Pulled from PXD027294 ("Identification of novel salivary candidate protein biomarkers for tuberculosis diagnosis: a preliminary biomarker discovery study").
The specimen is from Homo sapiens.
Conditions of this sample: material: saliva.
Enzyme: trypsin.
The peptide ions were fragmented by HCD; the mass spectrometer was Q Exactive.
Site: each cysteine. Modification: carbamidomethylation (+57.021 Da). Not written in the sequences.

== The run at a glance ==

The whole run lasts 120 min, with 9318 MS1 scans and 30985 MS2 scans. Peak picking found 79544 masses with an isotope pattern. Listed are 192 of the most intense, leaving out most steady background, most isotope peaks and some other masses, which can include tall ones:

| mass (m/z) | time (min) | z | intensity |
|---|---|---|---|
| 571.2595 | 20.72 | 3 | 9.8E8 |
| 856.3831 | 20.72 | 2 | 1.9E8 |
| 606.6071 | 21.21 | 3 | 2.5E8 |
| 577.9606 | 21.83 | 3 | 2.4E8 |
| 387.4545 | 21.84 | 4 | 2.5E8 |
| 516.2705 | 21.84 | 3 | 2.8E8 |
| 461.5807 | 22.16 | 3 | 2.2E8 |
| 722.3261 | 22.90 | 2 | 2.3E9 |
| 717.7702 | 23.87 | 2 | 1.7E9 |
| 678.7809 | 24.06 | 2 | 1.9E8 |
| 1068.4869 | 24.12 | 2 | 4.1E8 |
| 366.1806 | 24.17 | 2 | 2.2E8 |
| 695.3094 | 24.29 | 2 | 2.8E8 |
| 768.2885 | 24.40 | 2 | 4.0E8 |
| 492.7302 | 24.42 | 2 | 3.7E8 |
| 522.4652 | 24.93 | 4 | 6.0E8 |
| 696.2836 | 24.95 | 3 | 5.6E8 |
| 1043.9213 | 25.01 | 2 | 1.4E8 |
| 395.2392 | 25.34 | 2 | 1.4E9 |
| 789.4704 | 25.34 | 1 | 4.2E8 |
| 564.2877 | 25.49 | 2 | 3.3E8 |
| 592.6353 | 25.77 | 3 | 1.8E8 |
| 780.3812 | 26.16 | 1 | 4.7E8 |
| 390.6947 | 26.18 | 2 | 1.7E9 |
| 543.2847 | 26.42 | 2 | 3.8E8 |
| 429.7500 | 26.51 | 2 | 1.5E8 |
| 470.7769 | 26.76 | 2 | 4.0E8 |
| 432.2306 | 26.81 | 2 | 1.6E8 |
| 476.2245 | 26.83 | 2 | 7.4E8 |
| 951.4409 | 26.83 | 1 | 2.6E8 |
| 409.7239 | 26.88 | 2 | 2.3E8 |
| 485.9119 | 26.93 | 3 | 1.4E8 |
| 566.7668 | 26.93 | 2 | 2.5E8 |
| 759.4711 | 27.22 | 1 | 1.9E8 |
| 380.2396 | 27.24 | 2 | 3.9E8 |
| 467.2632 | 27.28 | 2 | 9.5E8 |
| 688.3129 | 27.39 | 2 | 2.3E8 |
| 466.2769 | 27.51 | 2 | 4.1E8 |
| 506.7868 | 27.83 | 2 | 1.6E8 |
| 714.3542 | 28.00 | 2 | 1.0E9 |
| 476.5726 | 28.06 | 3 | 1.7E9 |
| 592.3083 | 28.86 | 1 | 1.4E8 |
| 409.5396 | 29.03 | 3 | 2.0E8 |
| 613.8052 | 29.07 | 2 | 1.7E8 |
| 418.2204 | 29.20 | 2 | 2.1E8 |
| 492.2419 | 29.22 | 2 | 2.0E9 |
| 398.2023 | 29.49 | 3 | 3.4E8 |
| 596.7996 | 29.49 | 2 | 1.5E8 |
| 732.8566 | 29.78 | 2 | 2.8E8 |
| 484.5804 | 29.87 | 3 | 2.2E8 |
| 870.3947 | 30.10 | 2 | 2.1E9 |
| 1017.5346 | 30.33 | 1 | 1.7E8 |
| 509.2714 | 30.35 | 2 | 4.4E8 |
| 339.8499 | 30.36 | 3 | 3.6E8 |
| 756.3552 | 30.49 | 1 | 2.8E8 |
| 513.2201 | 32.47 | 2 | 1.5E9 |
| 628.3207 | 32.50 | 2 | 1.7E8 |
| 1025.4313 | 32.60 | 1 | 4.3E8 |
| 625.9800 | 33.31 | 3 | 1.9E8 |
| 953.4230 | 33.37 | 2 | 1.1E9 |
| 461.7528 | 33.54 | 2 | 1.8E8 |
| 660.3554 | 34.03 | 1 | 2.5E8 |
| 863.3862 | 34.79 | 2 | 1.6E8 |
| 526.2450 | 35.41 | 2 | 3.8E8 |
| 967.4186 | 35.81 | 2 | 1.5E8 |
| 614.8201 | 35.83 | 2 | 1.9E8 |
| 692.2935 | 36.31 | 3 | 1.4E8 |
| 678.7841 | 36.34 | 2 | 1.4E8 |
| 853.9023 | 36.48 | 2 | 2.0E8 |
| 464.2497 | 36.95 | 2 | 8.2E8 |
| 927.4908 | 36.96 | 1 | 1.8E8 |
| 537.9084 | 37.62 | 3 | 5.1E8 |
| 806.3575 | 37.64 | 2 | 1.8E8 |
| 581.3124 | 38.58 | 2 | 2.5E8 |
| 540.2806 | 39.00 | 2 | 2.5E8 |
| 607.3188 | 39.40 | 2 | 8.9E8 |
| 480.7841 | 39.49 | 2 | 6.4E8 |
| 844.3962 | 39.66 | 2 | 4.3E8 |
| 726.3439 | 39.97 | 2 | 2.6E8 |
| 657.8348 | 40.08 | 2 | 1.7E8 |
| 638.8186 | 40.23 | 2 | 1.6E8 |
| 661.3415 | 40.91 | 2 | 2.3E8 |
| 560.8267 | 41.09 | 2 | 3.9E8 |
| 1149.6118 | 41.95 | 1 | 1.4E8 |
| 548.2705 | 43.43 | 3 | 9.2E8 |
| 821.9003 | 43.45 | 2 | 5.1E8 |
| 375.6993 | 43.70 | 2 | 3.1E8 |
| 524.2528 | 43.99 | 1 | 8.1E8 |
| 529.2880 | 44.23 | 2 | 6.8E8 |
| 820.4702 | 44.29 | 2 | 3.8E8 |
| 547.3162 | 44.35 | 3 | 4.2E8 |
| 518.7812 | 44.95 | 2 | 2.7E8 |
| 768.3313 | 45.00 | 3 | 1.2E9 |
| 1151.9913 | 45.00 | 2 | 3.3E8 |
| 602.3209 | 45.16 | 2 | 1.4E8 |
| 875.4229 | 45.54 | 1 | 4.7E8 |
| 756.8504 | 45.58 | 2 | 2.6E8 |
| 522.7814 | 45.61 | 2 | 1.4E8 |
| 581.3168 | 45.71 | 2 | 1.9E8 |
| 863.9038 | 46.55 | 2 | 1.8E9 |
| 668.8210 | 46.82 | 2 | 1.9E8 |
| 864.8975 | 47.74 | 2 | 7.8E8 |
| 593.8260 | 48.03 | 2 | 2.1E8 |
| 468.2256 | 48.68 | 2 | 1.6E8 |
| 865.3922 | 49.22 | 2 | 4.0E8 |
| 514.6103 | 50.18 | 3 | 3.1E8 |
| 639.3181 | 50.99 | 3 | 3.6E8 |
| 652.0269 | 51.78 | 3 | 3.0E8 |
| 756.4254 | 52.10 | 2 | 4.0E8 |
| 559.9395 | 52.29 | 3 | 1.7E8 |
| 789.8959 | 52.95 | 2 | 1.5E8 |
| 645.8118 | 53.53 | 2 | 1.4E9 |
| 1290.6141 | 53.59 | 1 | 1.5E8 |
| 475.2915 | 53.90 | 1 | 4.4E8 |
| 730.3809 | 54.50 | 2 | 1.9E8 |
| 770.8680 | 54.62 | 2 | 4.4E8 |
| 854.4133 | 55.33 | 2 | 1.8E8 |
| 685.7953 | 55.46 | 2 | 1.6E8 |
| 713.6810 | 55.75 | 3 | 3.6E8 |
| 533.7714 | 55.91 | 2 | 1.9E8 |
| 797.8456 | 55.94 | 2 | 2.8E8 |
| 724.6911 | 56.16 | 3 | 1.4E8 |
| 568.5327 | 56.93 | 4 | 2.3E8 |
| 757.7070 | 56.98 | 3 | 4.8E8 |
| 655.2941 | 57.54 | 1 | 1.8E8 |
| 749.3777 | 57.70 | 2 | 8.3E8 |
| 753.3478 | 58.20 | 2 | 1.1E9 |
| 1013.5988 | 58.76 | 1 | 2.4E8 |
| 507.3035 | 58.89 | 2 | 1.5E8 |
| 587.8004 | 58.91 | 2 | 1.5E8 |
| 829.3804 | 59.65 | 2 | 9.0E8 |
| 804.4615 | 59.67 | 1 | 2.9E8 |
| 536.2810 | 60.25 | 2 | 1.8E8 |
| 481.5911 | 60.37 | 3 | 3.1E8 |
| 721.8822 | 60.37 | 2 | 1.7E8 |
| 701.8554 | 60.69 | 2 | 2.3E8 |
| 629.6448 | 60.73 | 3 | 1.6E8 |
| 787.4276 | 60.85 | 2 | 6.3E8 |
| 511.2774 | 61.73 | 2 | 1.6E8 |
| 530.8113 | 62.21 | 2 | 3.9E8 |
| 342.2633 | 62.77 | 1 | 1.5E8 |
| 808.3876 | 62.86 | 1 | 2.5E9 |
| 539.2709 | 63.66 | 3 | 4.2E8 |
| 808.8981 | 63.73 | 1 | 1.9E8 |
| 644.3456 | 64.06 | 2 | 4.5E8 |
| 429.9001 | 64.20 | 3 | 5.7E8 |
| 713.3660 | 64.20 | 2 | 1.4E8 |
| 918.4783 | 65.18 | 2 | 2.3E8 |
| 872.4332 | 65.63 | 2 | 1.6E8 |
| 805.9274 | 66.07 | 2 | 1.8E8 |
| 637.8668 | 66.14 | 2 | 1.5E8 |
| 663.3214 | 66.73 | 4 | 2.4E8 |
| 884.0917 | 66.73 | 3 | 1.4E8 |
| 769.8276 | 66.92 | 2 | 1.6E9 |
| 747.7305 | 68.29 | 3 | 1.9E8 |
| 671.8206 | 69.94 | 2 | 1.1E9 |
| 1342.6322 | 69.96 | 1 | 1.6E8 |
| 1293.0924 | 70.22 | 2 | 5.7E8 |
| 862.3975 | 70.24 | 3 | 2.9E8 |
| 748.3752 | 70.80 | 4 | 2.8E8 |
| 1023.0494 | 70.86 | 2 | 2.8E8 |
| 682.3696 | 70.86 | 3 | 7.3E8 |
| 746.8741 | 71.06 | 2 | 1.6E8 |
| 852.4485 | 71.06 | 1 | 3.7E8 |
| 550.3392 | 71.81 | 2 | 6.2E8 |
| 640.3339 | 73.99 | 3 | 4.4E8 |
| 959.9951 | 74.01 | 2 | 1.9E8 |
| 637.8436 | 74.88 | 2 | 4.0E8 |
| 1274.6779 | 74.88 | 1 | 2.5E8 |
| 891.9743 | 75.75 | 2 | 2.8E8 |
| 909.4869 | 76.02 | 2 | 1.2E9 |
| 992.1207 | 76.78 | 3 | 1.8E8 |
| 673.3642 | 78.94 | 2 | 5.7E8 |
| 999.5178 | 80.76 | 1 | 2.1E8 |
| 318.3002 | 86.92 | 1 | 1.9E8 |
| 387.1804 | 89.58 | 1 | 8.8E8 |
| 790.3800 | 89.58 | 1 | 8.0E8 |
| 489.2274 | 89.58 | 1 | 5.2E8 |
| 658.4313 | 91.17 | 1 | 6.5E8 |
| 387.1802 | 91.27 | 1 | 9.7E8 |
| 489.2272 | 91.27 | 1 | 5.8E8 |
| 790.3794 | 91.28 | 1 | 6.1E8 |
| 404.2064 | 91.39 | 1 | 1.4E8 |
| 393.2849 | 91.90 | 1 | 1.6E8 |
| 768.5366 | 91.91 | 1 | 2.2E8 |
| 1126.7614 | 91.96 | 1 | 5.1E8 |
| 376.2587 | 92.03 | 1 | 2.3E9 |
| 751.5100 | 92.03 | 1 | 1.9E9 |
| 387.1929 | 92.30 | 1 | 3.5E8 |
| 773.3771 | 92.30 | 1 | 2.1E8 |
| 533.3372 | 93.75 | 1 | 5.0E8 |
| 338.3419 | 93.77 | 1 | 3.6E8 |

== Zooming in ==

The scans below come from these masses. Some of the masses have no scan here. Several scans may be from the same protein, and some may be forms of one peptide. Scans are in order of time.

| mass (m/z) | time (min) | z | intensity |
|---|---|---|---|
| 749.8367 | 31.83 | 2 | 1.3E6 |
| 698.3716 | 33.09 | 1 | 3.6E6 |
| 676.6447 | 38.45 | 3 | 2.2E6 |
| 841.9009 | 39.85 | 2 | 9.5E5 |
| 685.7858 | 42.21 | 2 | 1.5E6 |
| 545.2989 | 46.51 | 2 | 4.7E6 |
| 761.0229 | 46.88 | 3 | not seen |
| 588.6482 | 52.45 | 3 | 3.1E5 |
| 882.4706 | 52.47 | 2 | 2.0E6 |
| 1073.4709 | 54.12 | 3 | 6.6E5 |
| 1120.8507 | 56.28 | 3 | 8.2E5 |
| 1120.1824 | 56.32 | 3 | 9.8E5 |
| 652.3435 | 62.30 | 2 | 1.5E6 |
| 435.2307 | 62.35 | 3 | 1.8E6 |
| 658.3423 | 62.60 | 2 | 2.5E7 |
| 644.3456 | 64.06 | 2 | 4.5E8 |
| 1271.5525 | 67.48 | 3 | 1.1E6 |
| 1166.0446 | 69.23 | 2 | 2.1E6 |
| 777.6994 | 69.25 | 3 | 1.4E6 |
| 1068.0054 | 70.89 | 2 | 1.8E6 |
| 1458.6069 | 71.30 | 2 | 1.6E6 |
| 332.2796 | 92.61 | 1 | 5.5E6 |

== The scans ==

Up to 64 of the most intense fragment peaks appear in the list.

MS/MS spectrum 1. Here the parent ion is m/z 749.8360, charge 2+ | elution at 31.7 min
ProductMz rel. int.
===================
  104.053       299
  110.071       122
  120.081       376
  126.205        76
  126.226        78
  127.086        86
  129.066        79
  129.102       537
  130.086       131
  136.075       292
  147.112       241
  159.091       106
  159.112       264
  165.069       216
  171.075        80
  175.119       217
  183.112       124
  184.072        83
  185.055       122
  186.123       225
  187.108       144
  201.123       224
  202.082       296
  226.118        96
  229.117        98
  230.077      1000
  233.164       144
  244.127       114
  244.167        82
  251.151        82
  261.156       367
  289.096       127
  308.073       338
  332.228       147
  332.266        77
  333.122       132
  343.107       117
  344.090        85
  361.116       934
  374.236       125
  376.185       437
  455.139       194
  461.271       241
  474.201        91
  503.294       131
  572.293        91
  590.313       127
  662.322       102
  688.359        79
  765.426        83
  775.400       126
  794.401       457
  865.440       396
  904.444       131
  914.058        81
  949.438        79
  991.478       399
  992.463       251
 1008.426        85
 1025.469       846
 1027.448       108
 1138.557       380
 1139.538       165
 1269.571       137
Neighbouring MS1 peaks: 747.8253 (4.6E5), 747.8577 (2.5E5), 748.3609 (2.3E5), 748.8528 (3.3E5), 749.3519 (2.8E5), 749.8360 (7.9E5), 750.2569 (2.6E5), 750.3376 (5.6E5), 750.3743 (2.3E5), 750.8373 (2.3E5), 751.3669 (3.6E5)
Ion assignments:
y1 +K	147.112
y3 +GK	332.228
y4 +E	461.271
y5 +E	590.313
y7 +GF	794.401
y8 +A	865.440
y9 +C	1025.469
y10 +L	1138.557
b2 +ND	230.077
b3 +M	361.116
b4 +L	474.201
y1-H2O	129.102
y1-NH3	130.086
b3-H2O	343.107
b3-NH3	344.090
a2	202.082
a3	333.122
int AG	129.066
int GK	186.123
int CAG	289.096
Imm-M	104.053
Imm-F	120.081
Peptide: NDMLCAGFEEGKK (high, 99%)
Source protein: Serine protease 27 (PRSS27, Q9BQR3)

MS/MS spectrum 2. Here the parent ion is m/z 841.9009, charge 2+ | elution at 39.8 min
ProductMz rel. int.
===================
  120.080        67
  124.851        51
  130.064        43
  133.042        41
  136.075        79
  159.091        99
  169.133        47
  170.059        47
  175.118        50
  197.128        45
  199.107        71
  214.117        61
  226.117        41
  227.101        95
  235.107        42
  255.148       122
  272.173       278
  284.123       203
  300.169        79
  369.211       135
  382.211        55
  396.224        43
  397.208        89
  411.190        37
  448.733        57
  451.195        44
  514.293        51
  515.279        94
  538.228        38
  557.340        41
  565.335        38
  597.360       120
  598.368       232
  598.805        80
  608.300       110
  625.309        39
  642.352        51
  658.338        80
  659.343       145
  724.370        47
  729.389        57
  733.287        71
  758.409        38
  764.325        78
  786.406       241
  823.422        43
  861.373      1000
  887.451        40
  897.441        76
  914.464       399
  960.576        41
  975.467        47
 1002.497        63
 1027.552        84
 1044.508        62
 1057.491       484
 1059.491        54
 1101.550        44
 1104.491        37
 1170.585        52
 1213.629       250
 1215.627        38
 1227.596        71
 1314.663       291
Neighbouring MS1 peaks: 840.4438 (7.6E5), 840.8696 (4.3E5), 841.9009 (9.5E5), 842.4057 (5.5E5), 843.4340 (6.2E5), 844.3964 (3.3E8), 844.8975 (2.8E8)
Ion assignments:
y4	451.195
y5 +S	538.228
y7 +PE	764.325
y8 +P	861.373
y10 +PV	1057.491
y11 +L	1170.585
y12 +G	1227.596
b7-H2O	608.300
int PEG	284.123
int PEGL	397.208
Imm-C(cam)	133.042
Peptide: GTAPEGLPVPPESSGCK (fairly high, 85%)
Source protein: Furin (FURIN, P09958)

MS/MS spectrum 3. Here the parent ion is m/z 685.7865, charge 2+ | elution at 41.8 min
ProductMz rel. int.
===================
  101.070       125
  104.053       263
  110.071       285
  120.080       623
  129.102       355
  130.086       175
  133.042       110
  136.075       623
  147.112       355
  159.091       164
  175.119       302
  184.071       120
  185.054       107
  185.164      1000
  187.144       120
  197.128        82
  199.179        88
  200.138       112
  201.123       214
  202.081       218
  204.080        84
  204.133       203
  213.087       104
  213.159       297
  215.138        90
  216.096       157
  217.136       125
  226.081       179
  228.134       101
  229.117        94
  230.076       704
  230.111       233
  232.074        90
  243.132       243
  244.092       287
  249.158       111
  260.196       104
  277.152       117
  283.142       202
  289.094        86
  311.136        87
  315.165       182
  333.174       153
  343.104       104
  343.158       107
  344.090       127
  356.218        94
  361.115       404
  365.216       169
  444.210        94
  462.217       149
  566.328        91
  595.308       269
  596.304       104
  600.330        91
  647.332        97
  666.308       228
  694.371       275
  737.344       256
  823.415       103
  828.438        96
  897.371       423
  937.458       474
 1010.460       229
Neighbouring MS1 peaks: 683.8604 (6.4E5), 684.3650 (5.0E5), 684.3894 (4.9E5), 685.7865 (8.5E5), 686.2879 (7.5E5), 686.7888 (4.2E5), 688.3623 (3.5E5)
Relative to scan 1, the neutral mass is about 128.10 Da lighter. Shared peaks include scan 1's b2, b3 and y1. Moved by the same mass: scan 1's y3 to 204.133 (y2 here), y4 to 333.174 (y3 here), y5 to 462.217 (y4 here), y7 to 666.308 (y6 here), y8 to 737.344 (y7 here).
Ion assignments:
y1 +K	147.112
y2 +G	204.133
y3 +E	333.174
y4 +E	462.217
y6 +GF	666.308
y7 +A	737.344
y8 +C	897.371
y9 +L	1010.460
b2 +ND	230.076
b3 +M	361.115
y1-H2O	129.102
y1-NH3	130.086
y3-H2O	315.165
y4-H2O	444.210
b3-H2O	343.104
b3-NH3	344.090
a2	202.081
int CAG	289.094
Imm-M	104.053
Imm-F	120.080
Imm-C(cam)	133.042
Peptide: NDMLCAGFEEGK (high, 99%)
Source protein: Serine protease 27 (PRSS27, Q9BQR3)

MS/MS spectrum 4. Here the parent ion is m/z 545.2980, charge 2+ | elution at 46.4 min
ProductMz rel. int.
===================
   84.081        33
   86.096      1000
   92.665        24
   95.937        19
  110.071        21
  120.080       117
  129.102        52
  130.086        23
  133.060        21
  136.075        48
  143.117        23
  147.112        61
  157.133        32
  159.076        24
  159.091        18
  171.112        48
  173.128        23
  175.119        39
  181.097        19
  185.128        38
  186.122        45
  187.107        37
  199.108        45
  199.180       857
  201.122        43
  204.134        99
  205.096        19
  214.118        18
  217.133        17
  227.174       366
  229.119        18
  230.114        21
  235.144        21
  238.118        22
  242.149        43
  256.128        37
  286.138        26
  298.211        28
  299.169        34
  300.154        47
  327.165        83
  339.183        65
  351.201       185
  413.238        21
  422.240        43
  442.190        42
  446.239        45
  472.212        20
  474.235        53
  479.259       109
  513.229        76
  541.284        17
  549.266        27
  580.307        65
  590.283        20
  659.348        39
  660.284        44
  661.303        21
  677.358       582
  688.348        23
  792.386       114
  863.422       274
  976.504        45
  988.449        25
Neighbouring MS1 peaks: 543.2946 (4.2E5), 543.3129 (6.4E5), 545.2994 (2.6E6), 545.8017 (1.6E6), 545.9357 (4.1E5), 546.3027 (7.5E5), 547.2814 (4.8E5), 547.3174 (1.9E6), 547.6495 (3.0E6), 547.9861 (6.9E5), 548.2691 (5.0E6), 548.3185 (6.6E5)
Ion assignments:
y1 +K	147.112
y2 +G	204.134
y3 +F	351.201
y4 +A	422.240
y5 +G	479.259
y6 +T	580.307
y7 +P	677.358
y7++	339.183
y8 +D	792.386
y9 +A	863.422
y10 +L	976.504
b2 +LL	227.174
b3 +A	298.211
b4 +D	413.238
y1-H2O	129.102
y1-NH3	130.086
y2-H2O	186.122
y2-NH3	187.107
y7-H2O	659.348
a2	199.180
int LA-CO	157.133
int TG	159.076
int PT-CO	171.112
int PT-H2O	181.097
int LA	185.128
int PT	199.108
int FG	205.096
int TGA	230.114
int PTG-H2O	238.118
int PTG	256.128
int LAD	300.154
int PTGA	327.165
int PTGAF	474.235
Imm-K-NH3	84.081
Imm-L/I	86.096
Imm-F	120.080
Peptide: LLADPTGAFGK (high, 99%)
Source protein: Peroxiredoxin-5, mitochondrial (PRDX5, P30044)

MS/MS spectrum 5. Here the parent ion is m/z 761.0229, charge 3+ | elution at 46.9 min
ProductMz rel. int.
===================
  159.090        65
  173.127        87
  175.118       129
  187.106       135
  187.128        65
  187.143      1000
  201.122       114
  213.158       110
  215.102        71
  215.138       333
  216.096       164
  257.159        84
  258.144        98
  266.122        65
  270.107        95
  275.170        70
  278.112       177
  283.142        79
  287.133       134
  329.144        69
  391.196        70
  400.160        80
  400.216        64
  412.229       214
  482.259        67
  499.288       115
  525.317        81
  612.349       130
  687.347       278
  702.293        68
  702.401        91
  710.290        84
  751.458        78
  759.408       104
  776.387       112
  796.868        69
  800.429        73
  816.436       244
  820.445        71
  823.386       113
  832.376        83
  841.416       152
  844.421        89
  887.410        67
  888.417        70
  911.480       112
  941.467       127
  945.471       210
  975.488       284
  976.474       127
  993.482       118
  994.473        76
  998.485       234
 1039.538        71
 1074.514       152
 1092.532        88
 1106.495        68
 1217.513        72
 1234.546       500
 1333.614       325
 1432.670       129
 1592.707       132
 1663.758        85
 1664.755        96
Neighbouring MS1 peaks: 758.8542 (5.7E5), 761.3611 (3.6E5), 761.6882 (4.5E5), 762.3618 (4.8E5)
Ion assignments:
y2 +QK	275.170
y3 +H	412.229
y4 +L	525.317
y5 +S	612.349
y6 +F	759.408
y7 +G	816.436
y8 +E	945.471
y9 +E	1074.514
y10 +C	1234.546
y11 +V	1333.614
y12 +V	1432.670
y13 +C	1592.707
y13++	796.868
y14 +A	1663.758
y14++	832.376
b2 +TL	215.138
y2-H2O	257.159
y2-NH3	258.144
y10-NH3	1217.513
y14-H2O++	823.386
y15-H2O++	887.410
a2	187.143
int SL-CO	173.127
int SL	201.122
int SQ	216.096
int HQ	266.122
int SQA	287.133
y14 isotope	1664.755
Peptide: TLTSSQACVVCEEGFSLHQK (high, 99%)
Source protein: Furin (FURIN, P09958)

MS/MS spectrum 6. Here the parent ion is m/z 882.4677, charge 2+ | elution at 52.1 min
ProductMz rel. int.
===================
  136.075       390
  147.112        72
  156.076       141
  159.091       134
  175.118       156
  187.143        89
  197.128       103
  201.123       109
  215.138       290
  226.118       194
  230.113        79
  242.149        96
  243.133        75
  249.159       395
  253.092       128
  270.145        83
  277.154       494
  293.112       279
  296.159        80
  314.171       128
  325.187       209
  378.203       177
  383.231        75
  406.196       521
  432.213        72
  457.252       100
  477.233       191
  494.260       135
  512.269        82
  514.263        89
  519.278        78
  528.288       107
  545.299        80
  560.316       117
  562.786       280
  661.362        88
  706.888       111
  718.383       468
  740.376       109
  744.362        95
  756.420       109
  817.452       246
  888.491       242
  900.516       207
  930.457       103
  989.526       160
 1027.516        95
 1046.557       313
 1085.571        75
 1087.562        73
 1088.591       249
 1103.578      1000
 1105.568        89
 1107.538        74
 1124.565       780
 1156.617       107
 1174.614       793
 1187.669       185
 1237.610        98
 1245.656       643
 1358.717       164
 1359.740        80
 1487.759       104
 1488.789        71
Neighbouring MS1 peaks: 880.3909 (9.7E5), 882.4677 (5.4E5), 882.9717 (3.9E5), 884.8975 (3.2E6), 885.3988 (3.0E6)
Ion assignments:
y1 +R	175.118
y5	560.316
y8 +VGT	817.452
y9 +A	888.491
y10 +T	989.526
y13 +AGG	1174.614
y14 +A	1245.656
y15 +L	1358.717
y16 +E	1487.759
b2 +IY	277.154
b3 +E	406.196
b4 +L	519.278
b6 +AA	661.362
b7 +G	718.383
b11	1046.557
b12 +G	1103.578
b16	1488.789
y13-H2O	1156.617
b12-H2O	1085.571
a2	249.159
a3	378.203
int EL-CO	215.138
int GTA	230.113
int EL	243.133
int YE	293.112
int ELA-H2O	296.159
int ELA	314.171
int YELA	477.233
Imm-Y	136.075
Peptide: IYELAAGGTAVGTGLNTR (high, 99%)
Source protein: Fumarate hydratase, mitochondrial (FH, P07954)

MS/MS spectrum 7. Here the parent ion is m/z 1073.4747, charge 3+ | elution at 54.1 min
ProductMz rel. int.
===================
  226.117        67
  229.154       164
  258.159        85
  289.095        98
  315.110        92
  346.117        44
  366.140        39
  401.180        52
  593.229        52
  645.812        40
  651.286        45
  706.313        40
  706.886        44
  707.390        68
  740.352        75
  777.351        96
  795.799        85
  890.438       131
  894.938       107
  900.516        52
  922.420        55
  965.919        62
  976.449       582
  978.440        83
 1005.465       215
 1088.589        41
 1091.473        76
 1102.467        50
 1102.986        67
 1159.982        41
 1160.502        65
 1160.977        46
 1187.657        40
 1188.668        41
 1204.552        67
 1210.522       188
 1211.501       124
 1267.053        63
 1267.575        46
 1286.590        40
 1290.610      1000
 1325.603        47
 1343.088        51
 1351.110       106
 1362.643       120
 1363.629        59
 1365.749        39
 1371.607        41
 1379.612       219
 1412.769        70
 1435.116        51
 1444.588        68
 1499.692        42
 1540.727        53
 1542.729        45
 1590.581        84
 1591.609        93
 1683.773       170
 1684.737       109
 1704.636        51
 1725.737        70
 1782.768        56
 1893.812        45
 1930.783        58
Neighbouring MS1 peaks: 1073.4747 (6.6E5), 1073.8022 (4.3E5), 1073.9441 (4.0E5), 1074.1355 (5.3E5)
Ion assignments:
y5	651.286
y8 +PVE	976.449
y9 +D	1091.473
y10 +L	1204.552
y12 +AS	1362.643
y13 +H	1499.692
y15 +PS	1683.773
y16++ +C	922.420
y17++ +S	965.919
y19++ +CL	1102.467
y20++ +D	1159.982
y21++ +T	1210.522
y22++ +L	1267.053
y24++ +PA	1351.110
y25++ +G	1379.612
y26-NH3++	1435.116
b3-H2O	315.110
int GPA	226.117
int CQG	346.117
Peptide: ATCQGPALTDCLSCPSHASLDPVEQTCSR (high, 99%)
Source protein: Furin (FURIN, P09958)

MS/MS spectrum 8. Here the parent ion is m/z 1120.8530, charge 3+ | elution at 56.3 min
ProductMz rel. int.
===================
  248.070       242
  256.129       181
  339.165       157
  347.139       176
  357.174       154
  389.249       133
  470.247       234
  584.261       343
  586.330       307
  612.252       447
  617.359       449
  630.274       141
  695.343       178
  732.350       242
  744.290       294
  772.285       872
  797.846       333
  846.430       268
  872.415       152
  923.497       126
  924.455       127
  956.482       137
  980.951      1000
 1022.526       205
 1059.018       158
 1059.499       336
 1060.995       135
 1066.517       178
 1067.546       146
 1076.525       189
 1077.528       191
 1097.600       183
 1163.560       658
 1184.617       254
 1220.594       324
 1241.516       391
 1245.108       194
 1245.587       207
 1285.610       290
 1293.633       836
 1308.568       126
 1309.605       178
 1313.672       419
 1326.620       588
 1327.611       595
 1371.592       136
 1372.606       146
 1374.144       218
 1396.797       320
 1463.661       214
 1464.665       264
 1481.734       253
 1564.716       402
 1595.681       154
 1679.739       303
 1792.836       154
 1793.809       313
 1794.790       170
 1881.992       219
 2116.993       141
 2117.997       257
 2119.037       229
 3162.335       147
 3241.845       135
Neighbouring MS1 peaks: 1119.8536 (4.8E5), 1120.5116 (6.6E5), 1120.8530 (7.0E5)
Ion assignments:
y3 +TIR	389.249
y5 +VE	617.359
y7 +ND	846.430
y9 +TE	1076.525
y10 +S	1163.560
y11 +Y	1326.620
y12 +H	1463.661
y12++	732.350
y13 +T	1564.716
y14 +D	1679.739
y15 +L	1792.836
y18 +PQV	2116.993
y18++	1059.018
y22++	1245.108
y23++ +P	1293.633
b2 +SC	248.070
b3 +V	347.139
b5 +QH	612.252
b6 +C	772.285
b11	1241.516
b16	1793.809
y9-NH3	1059.499
y11-NH3	1309.605
a5	584.261
a6	744.290
y9 isotope	1077.528
y12 isotope	1464.665
y18 isotope	2117.997
Peptide: SCVQHCPPGFAPQVLDTHYSTENDVETIR isolated at M+3 (high, 98%)
Source protein: Furin (FURIN, P09958)

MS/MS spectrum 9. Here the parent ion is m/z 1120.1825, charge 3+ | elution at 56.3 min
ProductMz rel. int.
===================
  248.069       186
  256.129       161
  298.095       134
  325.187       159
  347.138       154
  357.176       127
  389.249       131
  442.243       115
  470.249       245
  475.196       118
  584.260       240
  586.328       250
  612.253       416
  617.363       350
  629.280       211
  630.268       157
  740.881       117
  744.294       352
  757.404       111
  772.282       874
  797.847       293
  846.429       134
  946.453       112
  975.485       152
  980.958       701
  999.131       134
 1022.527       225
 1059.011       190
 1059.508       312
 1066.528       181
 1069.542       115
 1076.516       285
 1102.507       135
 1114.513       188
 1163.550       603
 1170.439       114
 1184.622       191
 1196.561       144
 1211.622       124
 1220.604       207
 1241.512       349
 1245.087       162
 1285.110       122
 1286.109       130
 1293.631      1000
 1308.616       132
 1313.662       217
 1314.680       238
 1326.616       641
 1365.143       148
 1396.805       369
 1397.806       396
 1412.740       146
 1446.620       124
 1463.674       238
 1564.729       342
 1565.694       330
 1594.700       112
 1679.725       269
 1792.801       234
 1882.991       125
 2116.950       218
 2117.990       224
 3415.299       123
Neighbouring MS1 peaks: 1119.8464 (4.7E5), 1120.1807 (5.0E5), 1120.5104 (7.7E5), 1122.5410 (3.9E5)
Ion assignments:
y3 +TIR	389.249
y5 +VE	617.363
y7 +ND	846.429
y8 +E	975.485
y9 +T	1076.516
y10 +S	1163.550
y11 +Y	1326.616
y12 +H	1463.674
y13 +T	1564.729
y14 +D	1679.725
y16++ +VL	946.453
y18++ +PQ	1059.011
y21++ +GFA	1196.561
y22++ +P	1245.087
y23++ +P	1293.631
b2 +SC	248.069
b3 +V	347.138
b4 +Q	475.196
b5 +H	612.253
b6 +C	772.282
b11	1241.512
b14 +PQV	1565.694
y9-NH3	1059.508
y11-H2O	1308.616
y23-NH3++	1285.110
y24-NH3++	1365.143
a5	584.260
a6	744.294
int HC	298.095
int PQV	325.187
Peptide: SCVQHCPPGFAPQVLDTHYSTENDVETIR isolated at M+1 (high, 99%)
Source protein: Furin (FURIN, P09958)

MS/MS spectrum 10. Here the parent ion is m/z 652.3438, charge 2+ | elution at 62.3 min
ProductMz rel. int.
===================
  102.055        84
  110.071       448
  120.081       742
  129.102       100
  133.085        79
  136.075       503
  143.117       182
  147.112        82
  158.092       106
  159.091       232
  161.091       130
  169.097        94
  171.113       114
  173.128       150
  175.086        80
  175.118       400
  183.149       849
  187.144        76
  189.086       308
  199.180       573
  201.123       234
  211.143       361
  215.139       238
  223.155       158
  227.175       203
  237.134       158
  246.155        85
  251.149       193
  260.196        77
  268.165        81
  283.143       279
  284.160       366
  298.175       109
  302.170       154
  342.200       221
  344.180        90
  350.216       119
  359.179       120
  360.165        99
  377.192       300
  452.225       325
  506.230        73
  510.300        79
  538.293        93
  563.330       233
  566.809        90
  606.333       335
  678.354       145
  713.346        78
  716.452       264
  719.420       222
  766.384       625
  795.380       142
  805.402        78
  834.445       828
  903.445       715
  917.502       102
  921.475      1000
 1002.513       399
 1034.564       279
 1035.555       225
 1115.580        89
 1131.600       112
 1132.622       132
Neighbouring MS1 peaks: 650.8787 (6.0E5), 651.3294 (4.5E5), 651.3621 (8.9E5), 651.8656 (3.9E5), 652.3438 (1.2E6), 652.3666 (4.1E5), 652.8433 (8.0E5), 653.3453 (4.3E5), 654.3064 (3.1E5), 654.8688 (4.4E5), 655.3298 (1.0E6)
Ion assignments:
y1 +R	175.118
y2 +W(ox)	377.192
y3 +E	506.230
y5 +LF	766.384
y6 +H	903.445
y6++	452.225
y7 +V	1002.513
b2 +TS	189.086
b3 +I	302.170
b5 +VH	538.293
y1-NH3	158.092
y2-H2O	359.179
y2-NH3	360.165
b3-H2O	284.160
a2	161.091
a5	510.300
int IVH	350.216
Imm-E	102.055
Imm-H	110.071
Imm-F	120.081
Imm-W	159.091
Peptide: TSIVHLFEW(ox)R (fairly high, 90%)
Source protein: Alpha-amylase 1A (AMY1A, P0DUB6) (or a close relative)

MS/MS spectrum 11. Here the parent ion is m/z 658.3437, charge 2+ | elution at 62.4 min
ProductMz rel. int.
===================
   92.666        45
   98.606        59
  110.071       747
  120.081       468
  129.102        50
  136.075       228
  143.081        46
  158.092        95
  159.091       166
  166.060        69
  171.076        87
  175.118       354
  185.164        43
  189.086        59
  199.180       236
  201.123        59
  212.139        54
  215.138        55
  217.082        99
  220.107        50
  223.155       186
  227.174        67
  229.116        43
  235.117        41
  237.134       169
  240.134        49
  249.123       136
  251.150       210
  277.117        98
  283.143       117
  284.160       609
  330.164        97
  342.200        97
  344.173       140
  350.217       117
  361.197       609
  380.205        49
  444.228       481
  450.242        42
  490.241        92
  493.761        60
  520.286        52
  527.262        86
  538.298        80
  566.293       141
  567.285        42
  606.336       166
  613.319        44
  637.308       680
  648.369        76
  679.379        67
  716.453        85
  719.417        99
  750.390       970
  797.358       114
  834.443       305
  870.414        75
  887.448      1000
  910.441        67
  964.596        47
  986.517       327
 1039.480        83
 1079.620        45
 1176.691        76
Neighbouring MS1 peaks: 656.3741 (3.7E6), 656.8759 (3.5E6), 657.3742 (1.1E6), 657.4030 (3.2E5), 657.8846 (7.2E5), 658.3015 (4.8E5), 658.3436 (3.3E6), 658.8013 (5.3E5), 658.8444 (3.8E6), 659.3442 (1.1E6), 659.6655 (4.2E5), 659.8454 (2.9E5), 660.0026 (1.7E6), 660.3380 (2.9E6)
Ion assignments:
y1 +R	175.118
y2 +W	361.197
y3 +E	490.241
y4 +F	637.308
y5 +L	750.390
y6 +H	887.448
y6++	444.228
y7 +V	986.517
y7++	493.761
b2 +(fo)-TS	217.082
b3 +I	330.164
b5 +VH	566.293
b6 +L	679.379
y1-NH3	158.092
y2-NH3	344.173
y6-NH3	870.414
a2	189.086
a5	538.298
int SI	201.123
int HL-CO	223.155
int VH	237.134
int FE-CO	249.123
int HL	251.150
int FE	277.117
int IVH	350.217
int HLFE	527.262
Imm-H	110.071
Imm-F	120.081
Imm-W	159.091
Peptide: (fo)-TSIVHLFEWR (very low, 35%); alternatively TS(fo)IVHLFEWR (very low, 30%); alternatively T(fo)SIVHLFEWR (very low, 20%)
Same sequence; the site is what is uncertain.
Source protein: Alpha-amylase 1A (AMY1A, P0DUB6) (or a close relative)

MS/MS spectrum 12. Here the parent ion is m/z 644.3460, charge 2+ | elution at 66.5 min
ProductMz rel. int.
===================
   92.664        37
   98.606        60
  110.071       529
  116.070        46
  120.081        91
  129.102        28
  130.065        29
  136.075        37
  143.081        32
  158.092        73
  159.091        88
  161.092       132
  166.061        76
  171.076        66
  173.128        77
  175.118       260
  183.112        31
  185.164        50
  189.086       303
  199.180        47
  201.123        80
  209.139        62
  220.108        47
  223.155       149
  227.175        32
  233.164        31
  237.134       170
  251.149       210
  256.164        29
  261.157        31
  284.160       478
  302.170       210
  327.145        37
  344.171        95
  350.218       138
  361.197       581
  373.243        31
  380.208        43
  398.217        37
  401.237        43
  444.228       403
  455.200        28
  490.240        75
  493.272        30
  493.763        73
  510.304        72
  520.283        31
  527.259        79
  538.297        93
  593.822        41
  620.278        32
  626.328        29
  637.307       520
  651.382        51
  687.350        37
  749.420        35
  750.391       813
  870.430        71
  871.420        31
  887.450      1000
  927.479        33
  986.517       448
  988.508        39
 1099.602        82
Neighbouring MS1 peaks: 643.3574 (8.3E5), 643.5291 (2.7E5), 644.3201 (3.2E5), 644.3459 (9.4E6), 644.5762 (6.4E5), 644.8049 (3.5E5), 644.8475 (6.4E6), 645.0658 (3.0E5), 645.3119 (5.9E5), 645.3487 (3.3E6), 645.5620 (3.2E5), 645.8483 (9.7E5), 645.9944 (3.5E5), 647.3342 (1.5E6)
Relative to scan 10, the neutral mass is about 16.00 Da lighter. Shared peaks include that scan's b2, b3, b5 and y1. Moved by the same mass, divided by the ion's charge: scan 10's y2 to 361.197, y3 to 490.240, y5 to 750.391, y6 to 887.450, y6++ to 444.228.
Ion assignments:
y1 +R	175.118
y2 +W	361.197
y3 +E	490.240
y4 +F	637.307
y5 +L	750.391
y6 +H	887.450
y6++	444.228
y7 +V	986.517
y7++	493.763
y8 +I	1099.602
y9++ +S	593.822
b2 +TS	189.086
b3 +I	302.170
b4 +V	401.237
b5 +H	538.297
b6 +L	651.382
y1-NH3	158.092
y2-NH3	344.171
y4-NH3	620.278
y6-NH3	870.430
b2-H2O	171.076
b3-H2O	284.160
b5-H2O	520.283
a2	161.092
a4	373.243
a5	510.304
int SI-CO	173.128
int SI-H2O	183.112
int SI	201.123
int VH-CO	209.139
int HL-CO	223.155
int LF-CO	233.164
int VH	237.134
int HL	251.149
int LF	261.157
int IVH	350.218
int HLF	398.217
int HLFE	527.259
Imm-H	110.071
Imm-F	120.081
Imm-W	159.091
Peptide: TSIVHLFEWR (high, 99%)
Source protein: Alpha-amylase 1A (AMY1A, P0DUB6) (or a close relative)

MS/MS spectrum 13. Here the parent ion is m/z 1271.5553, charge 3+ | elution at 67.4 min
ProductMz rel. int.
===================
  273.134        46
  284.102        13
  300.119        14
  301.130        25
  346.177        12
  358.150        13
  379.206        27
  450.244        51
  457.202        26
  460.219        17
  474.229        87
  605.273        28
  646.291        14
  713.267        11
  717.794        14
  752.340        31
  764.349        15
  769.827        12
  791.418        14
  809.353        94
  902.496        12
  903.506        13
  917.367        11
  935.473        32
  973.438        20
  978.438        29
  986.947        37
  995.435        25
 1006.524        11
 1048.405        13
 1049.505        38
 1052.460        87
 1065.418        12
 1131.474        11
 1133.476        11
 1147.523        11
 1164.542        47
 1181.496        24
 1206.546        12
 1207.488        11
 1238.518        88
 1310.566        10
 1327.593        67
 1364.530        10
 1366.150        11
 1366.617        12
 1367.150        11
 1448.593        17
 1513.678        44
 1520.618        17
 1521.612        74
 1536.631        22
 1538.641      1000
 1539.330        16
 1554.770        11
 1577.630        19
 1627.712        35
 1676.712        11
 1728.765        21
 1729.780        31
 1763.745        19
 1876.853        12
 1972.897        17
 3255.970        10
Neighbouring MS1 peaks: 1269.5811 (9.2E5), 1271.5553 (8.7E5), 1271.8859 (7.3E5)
Ion assignments:
y13	1729.780
y15++ +EM	995.435
y16++ +N	1052.460
y25++	1538.641
b9	978.438
y5-H2O++	346.177
y6-NH3	791.418
int LHGA	379.206
Peptide: M(ox)SLHLHGADCDPKTQNEMNICEEEFVEYKNR isolated at M+2 (low, 50%)
Source protein: Tudor domain-containing protein 6 (TDRD6, O60522), if the peptide is right

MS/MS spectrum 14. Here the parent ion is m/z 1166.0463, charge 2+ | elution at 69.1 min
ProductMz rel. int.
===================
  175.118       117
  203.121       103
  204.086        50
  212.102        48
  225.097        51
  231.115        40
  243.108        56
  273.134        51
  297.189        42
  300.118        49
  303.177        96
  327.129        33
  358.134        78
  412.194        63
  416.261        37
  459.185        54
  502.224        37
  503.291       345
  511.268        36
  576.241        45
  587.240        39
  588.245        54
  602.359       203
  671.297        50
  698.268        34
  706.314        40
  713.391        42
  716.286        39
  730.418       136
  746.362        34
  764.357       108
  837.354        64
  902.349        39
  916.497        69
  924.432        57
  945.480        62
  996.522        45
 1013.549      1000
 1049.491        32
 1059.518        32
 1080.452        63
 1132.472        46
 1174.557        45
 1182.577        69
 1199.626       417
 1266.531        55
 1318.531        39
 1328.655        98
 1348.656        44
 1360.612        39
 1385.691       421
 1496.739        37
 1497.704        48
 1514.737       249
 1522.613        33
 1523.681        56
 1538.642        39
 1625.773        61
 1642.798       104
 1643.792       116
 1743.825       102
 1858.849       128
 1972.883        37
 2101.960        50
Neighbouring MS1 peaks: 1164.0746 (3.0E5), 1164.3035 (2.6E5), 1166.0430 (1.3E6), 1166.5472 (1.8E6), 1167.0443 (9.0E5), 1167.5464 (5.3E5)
Ion assignments:
y1 +R	175.118
y2 +Q	303.177
y3 +I	416.261
y4 +S	503.291
y5 +V	602.359
y6 +Q	730.418
y7 +W	916.497
y8 +P	1013.549
y9 +W	1199.626
y11 +GE	1385.691
y12 +E	1514.737
y13 +Q	1642.798
y14 +T	1743.825
y15 +D	1858.849
b2 +MV	231.115
b6	588.245
b12	1318.531
y6-NH3	713.391
y8-NH3	996.522
y12-NH3	1497.704
y13-NH3	1625.773
a2	203.121
int GGQ	243.108
int GGQD	358.134
int PWQ	412.194
int PWQV	511.268
y13 isotope	1643.792
Peptide: MVGGQDTQEGEWPWQVSIQR (high, 99%)
Source protein: Serine protease 27 (PRSS27, Q9BQR3)

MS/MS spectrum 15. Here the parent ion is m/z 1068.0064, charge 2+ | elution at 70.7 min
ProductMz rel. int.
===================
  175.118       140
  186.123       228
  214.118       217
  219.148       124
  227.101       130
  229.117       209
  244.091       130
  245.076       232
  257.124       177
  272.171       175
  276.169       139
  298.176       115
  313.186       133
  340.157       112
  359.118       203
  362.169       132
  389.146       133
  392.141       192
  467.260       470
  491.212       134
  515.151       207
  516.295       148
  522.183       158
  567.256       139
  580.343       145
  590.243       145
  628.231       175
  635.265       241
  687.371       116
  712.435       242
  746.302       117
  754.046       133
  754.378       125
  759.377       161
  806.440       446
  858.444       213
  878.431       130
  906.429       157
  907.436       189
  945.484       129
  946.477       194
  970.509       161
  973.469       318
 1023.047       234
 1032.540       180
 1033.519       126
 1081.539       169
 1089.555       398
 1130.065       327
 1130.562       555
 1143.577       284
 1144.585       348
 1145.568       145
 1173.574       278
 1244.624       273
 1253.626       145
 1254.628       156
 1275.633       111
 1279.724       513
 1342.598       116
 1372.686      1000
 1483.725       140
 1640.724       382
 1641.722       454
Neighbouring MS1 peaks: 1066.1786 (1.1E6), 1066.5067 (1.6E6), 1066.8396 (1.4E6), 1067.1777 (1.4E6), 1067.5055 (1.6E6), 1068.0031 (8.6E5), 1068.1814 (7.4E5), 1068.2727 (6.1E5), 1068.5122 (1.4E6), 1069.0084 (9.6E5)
Ion assignments:
y2 +HT	257.124
y4 +PL	467.260
y5 +L	580.343
y7 +PE	806.440
y9 +PE	1032.540
y10 +G	1089.555
y11 +W	1275.633
y12 +P	1372.686
b2 +LD	229.117
b5 +ENY	635.265
y13-NH3	1483.725
b6-NH3	746.302
int DEN	359.118
int DENY	522.183
int PWGPE	567.256
Peptide: LDENYQPWGPEPELPLHT (high, 99%)
Source protein: Lactoperoxidase (LPO, P22079)

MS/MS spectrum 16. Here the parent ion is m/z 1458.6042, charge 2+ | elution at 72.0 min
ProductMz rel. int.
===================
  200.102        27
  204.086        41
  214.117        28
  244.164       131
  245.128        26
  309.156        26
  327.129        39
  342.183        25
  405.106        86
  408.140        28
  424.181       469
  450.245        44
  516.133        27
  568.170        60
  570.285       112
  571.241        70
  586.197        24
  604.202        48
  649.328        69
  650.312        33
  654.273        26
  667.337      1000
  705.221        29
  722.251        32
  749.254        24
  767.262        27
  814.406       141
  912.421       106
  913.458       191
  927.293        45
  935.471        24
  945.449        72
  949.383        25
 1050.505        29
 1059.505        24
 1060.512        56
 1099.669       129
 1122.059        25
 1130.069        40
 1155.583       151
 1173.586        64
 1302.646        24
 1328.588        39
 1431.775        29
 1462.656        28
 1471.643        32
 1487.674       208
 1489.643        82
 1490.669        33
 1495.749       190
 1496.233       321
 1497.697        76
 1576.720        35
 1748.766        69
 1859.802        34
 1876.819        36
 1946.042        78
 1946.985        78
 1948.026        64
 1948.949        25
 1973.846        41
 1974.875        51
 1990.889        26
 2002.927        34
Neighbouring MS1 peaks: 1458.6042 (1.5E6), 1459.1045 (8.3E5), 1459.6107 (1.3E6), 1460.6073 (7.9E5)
Ion assignments:
y2 +PK	244.164
y5 +PND	570.285
y6 +P	667.337
y7 +F	814.406
y8 +M	945.449
y10 +PI	1155.583
y11 +F	1302.646
y13 +NC	1576.720
y15 +GD	1748.766
y16 +Q	1876.819
b2 +AQ	200.102
b5 +CDE	604.202
b6 +Y	767.262
b7 +C	927.293
y6-H2O	649.328
y6-NH3	650.312
y16-NH3	1859.802
b6-H2O	749.254
int PPN	309.156
int PND	327.129
int PIM	342.183
int CDE	405.106
int DEY	408.140
int PPND	424.181
int CDEY	568.170
Peptide: AQCDEYCIQGDNCFPIMFPPNDPK (high, 99%)
Source protein: Lactoperoxidase (LPO, P22079)

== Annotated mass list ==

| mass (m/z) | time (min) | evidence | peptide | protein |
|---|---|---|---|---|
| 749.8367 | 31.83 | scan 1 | NDMLCAGFEEGKK | PRSS27 |
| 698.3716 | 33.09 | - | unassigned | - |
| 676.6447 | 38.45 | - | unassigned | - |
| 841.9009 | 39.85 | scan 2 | GTAPEGLPVPPESSGCK | FURIN |
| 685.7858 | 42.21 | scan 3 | NDMLCAGFEEGK | PRSS27 |
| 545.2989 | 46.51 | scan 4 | LLADPTGAFGK | PRDX5 |
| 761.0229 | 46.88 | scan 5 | TLTSSQACVVCEEGFSLHQK | FURIN |
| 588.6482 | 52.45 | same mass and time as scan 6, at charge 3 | IYELAAGGTAVGTGLNTR | FH |
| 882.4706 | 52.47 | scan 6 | IYELAAGGTAVGTGLNTR | FH |
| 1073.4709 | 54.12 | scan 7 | ATCQGPALTDCLSCPSHASLDPVEQTCSR | FURIN |
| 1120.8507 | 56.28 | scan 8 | SCVQHCPPGFAPQVLDTHYSTENDVETIR isolated at M+3 | FURIN |
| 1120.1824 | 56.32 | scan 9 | SCVQHCPPGFAPQVLDTHYSTENDVETIR isolated at M+1 | FURIN |
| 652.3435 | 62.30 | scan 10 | TSIVHLFEW(ox)R | AMY1A (or a close relative) |
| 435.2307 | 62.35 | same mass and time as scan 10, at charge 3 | TSIVHLFEW(ox)R | AMY1A (or a close relative) |
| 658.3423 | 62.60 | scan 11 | (fo)-TSIVHLFEWR (site uncertain) | AMY1A (or a close relative) |
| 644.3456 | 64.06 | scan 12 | TSIVHLFEWR | AMY1A (or a close relative) |
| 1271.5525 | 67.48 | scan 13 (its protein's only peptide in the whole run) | M(ox)SLHLHGADCDPKTQNEMNICEEEFVEYKNR isolated at M+2 (only a guess) | TDRD6, if the peptide is right (rests on one peptide) |
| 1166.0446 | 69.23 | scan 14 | MVGGQDTQEGEWPWQVSIQR | PRSS27 |
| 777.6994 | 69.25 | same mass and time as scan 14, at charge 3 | MVGGQDTQEGEWPWQVSIQR | PRSS27 |
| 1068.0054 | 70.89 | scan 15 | LDENYQPWGPEPELPLHT | LPO |
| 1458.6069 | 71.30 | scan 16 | AQCDEYCIQGDNCFPIMFPPNDPK | LPO |
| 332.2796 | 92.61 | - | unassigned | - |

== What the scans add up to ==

- Scans 1, 3 and 14: 3 peptides of Serine protease 27 (PRSS27, Q9BQR3). These scans cover residues 35-54 and 210-222 of its 290 residues.
- Scans 2, 5, 7, 8 and 9: 4 peptides of Furin (FURIN, P09958). These scans cover residues 572-637 and 649-677 of its 794 residues.
- Scans 15 and 16: 2 peptides of Lactoperoxidase (LPO, P22079). These scans cover residues 244-267 and 478-495 of its 712 residues.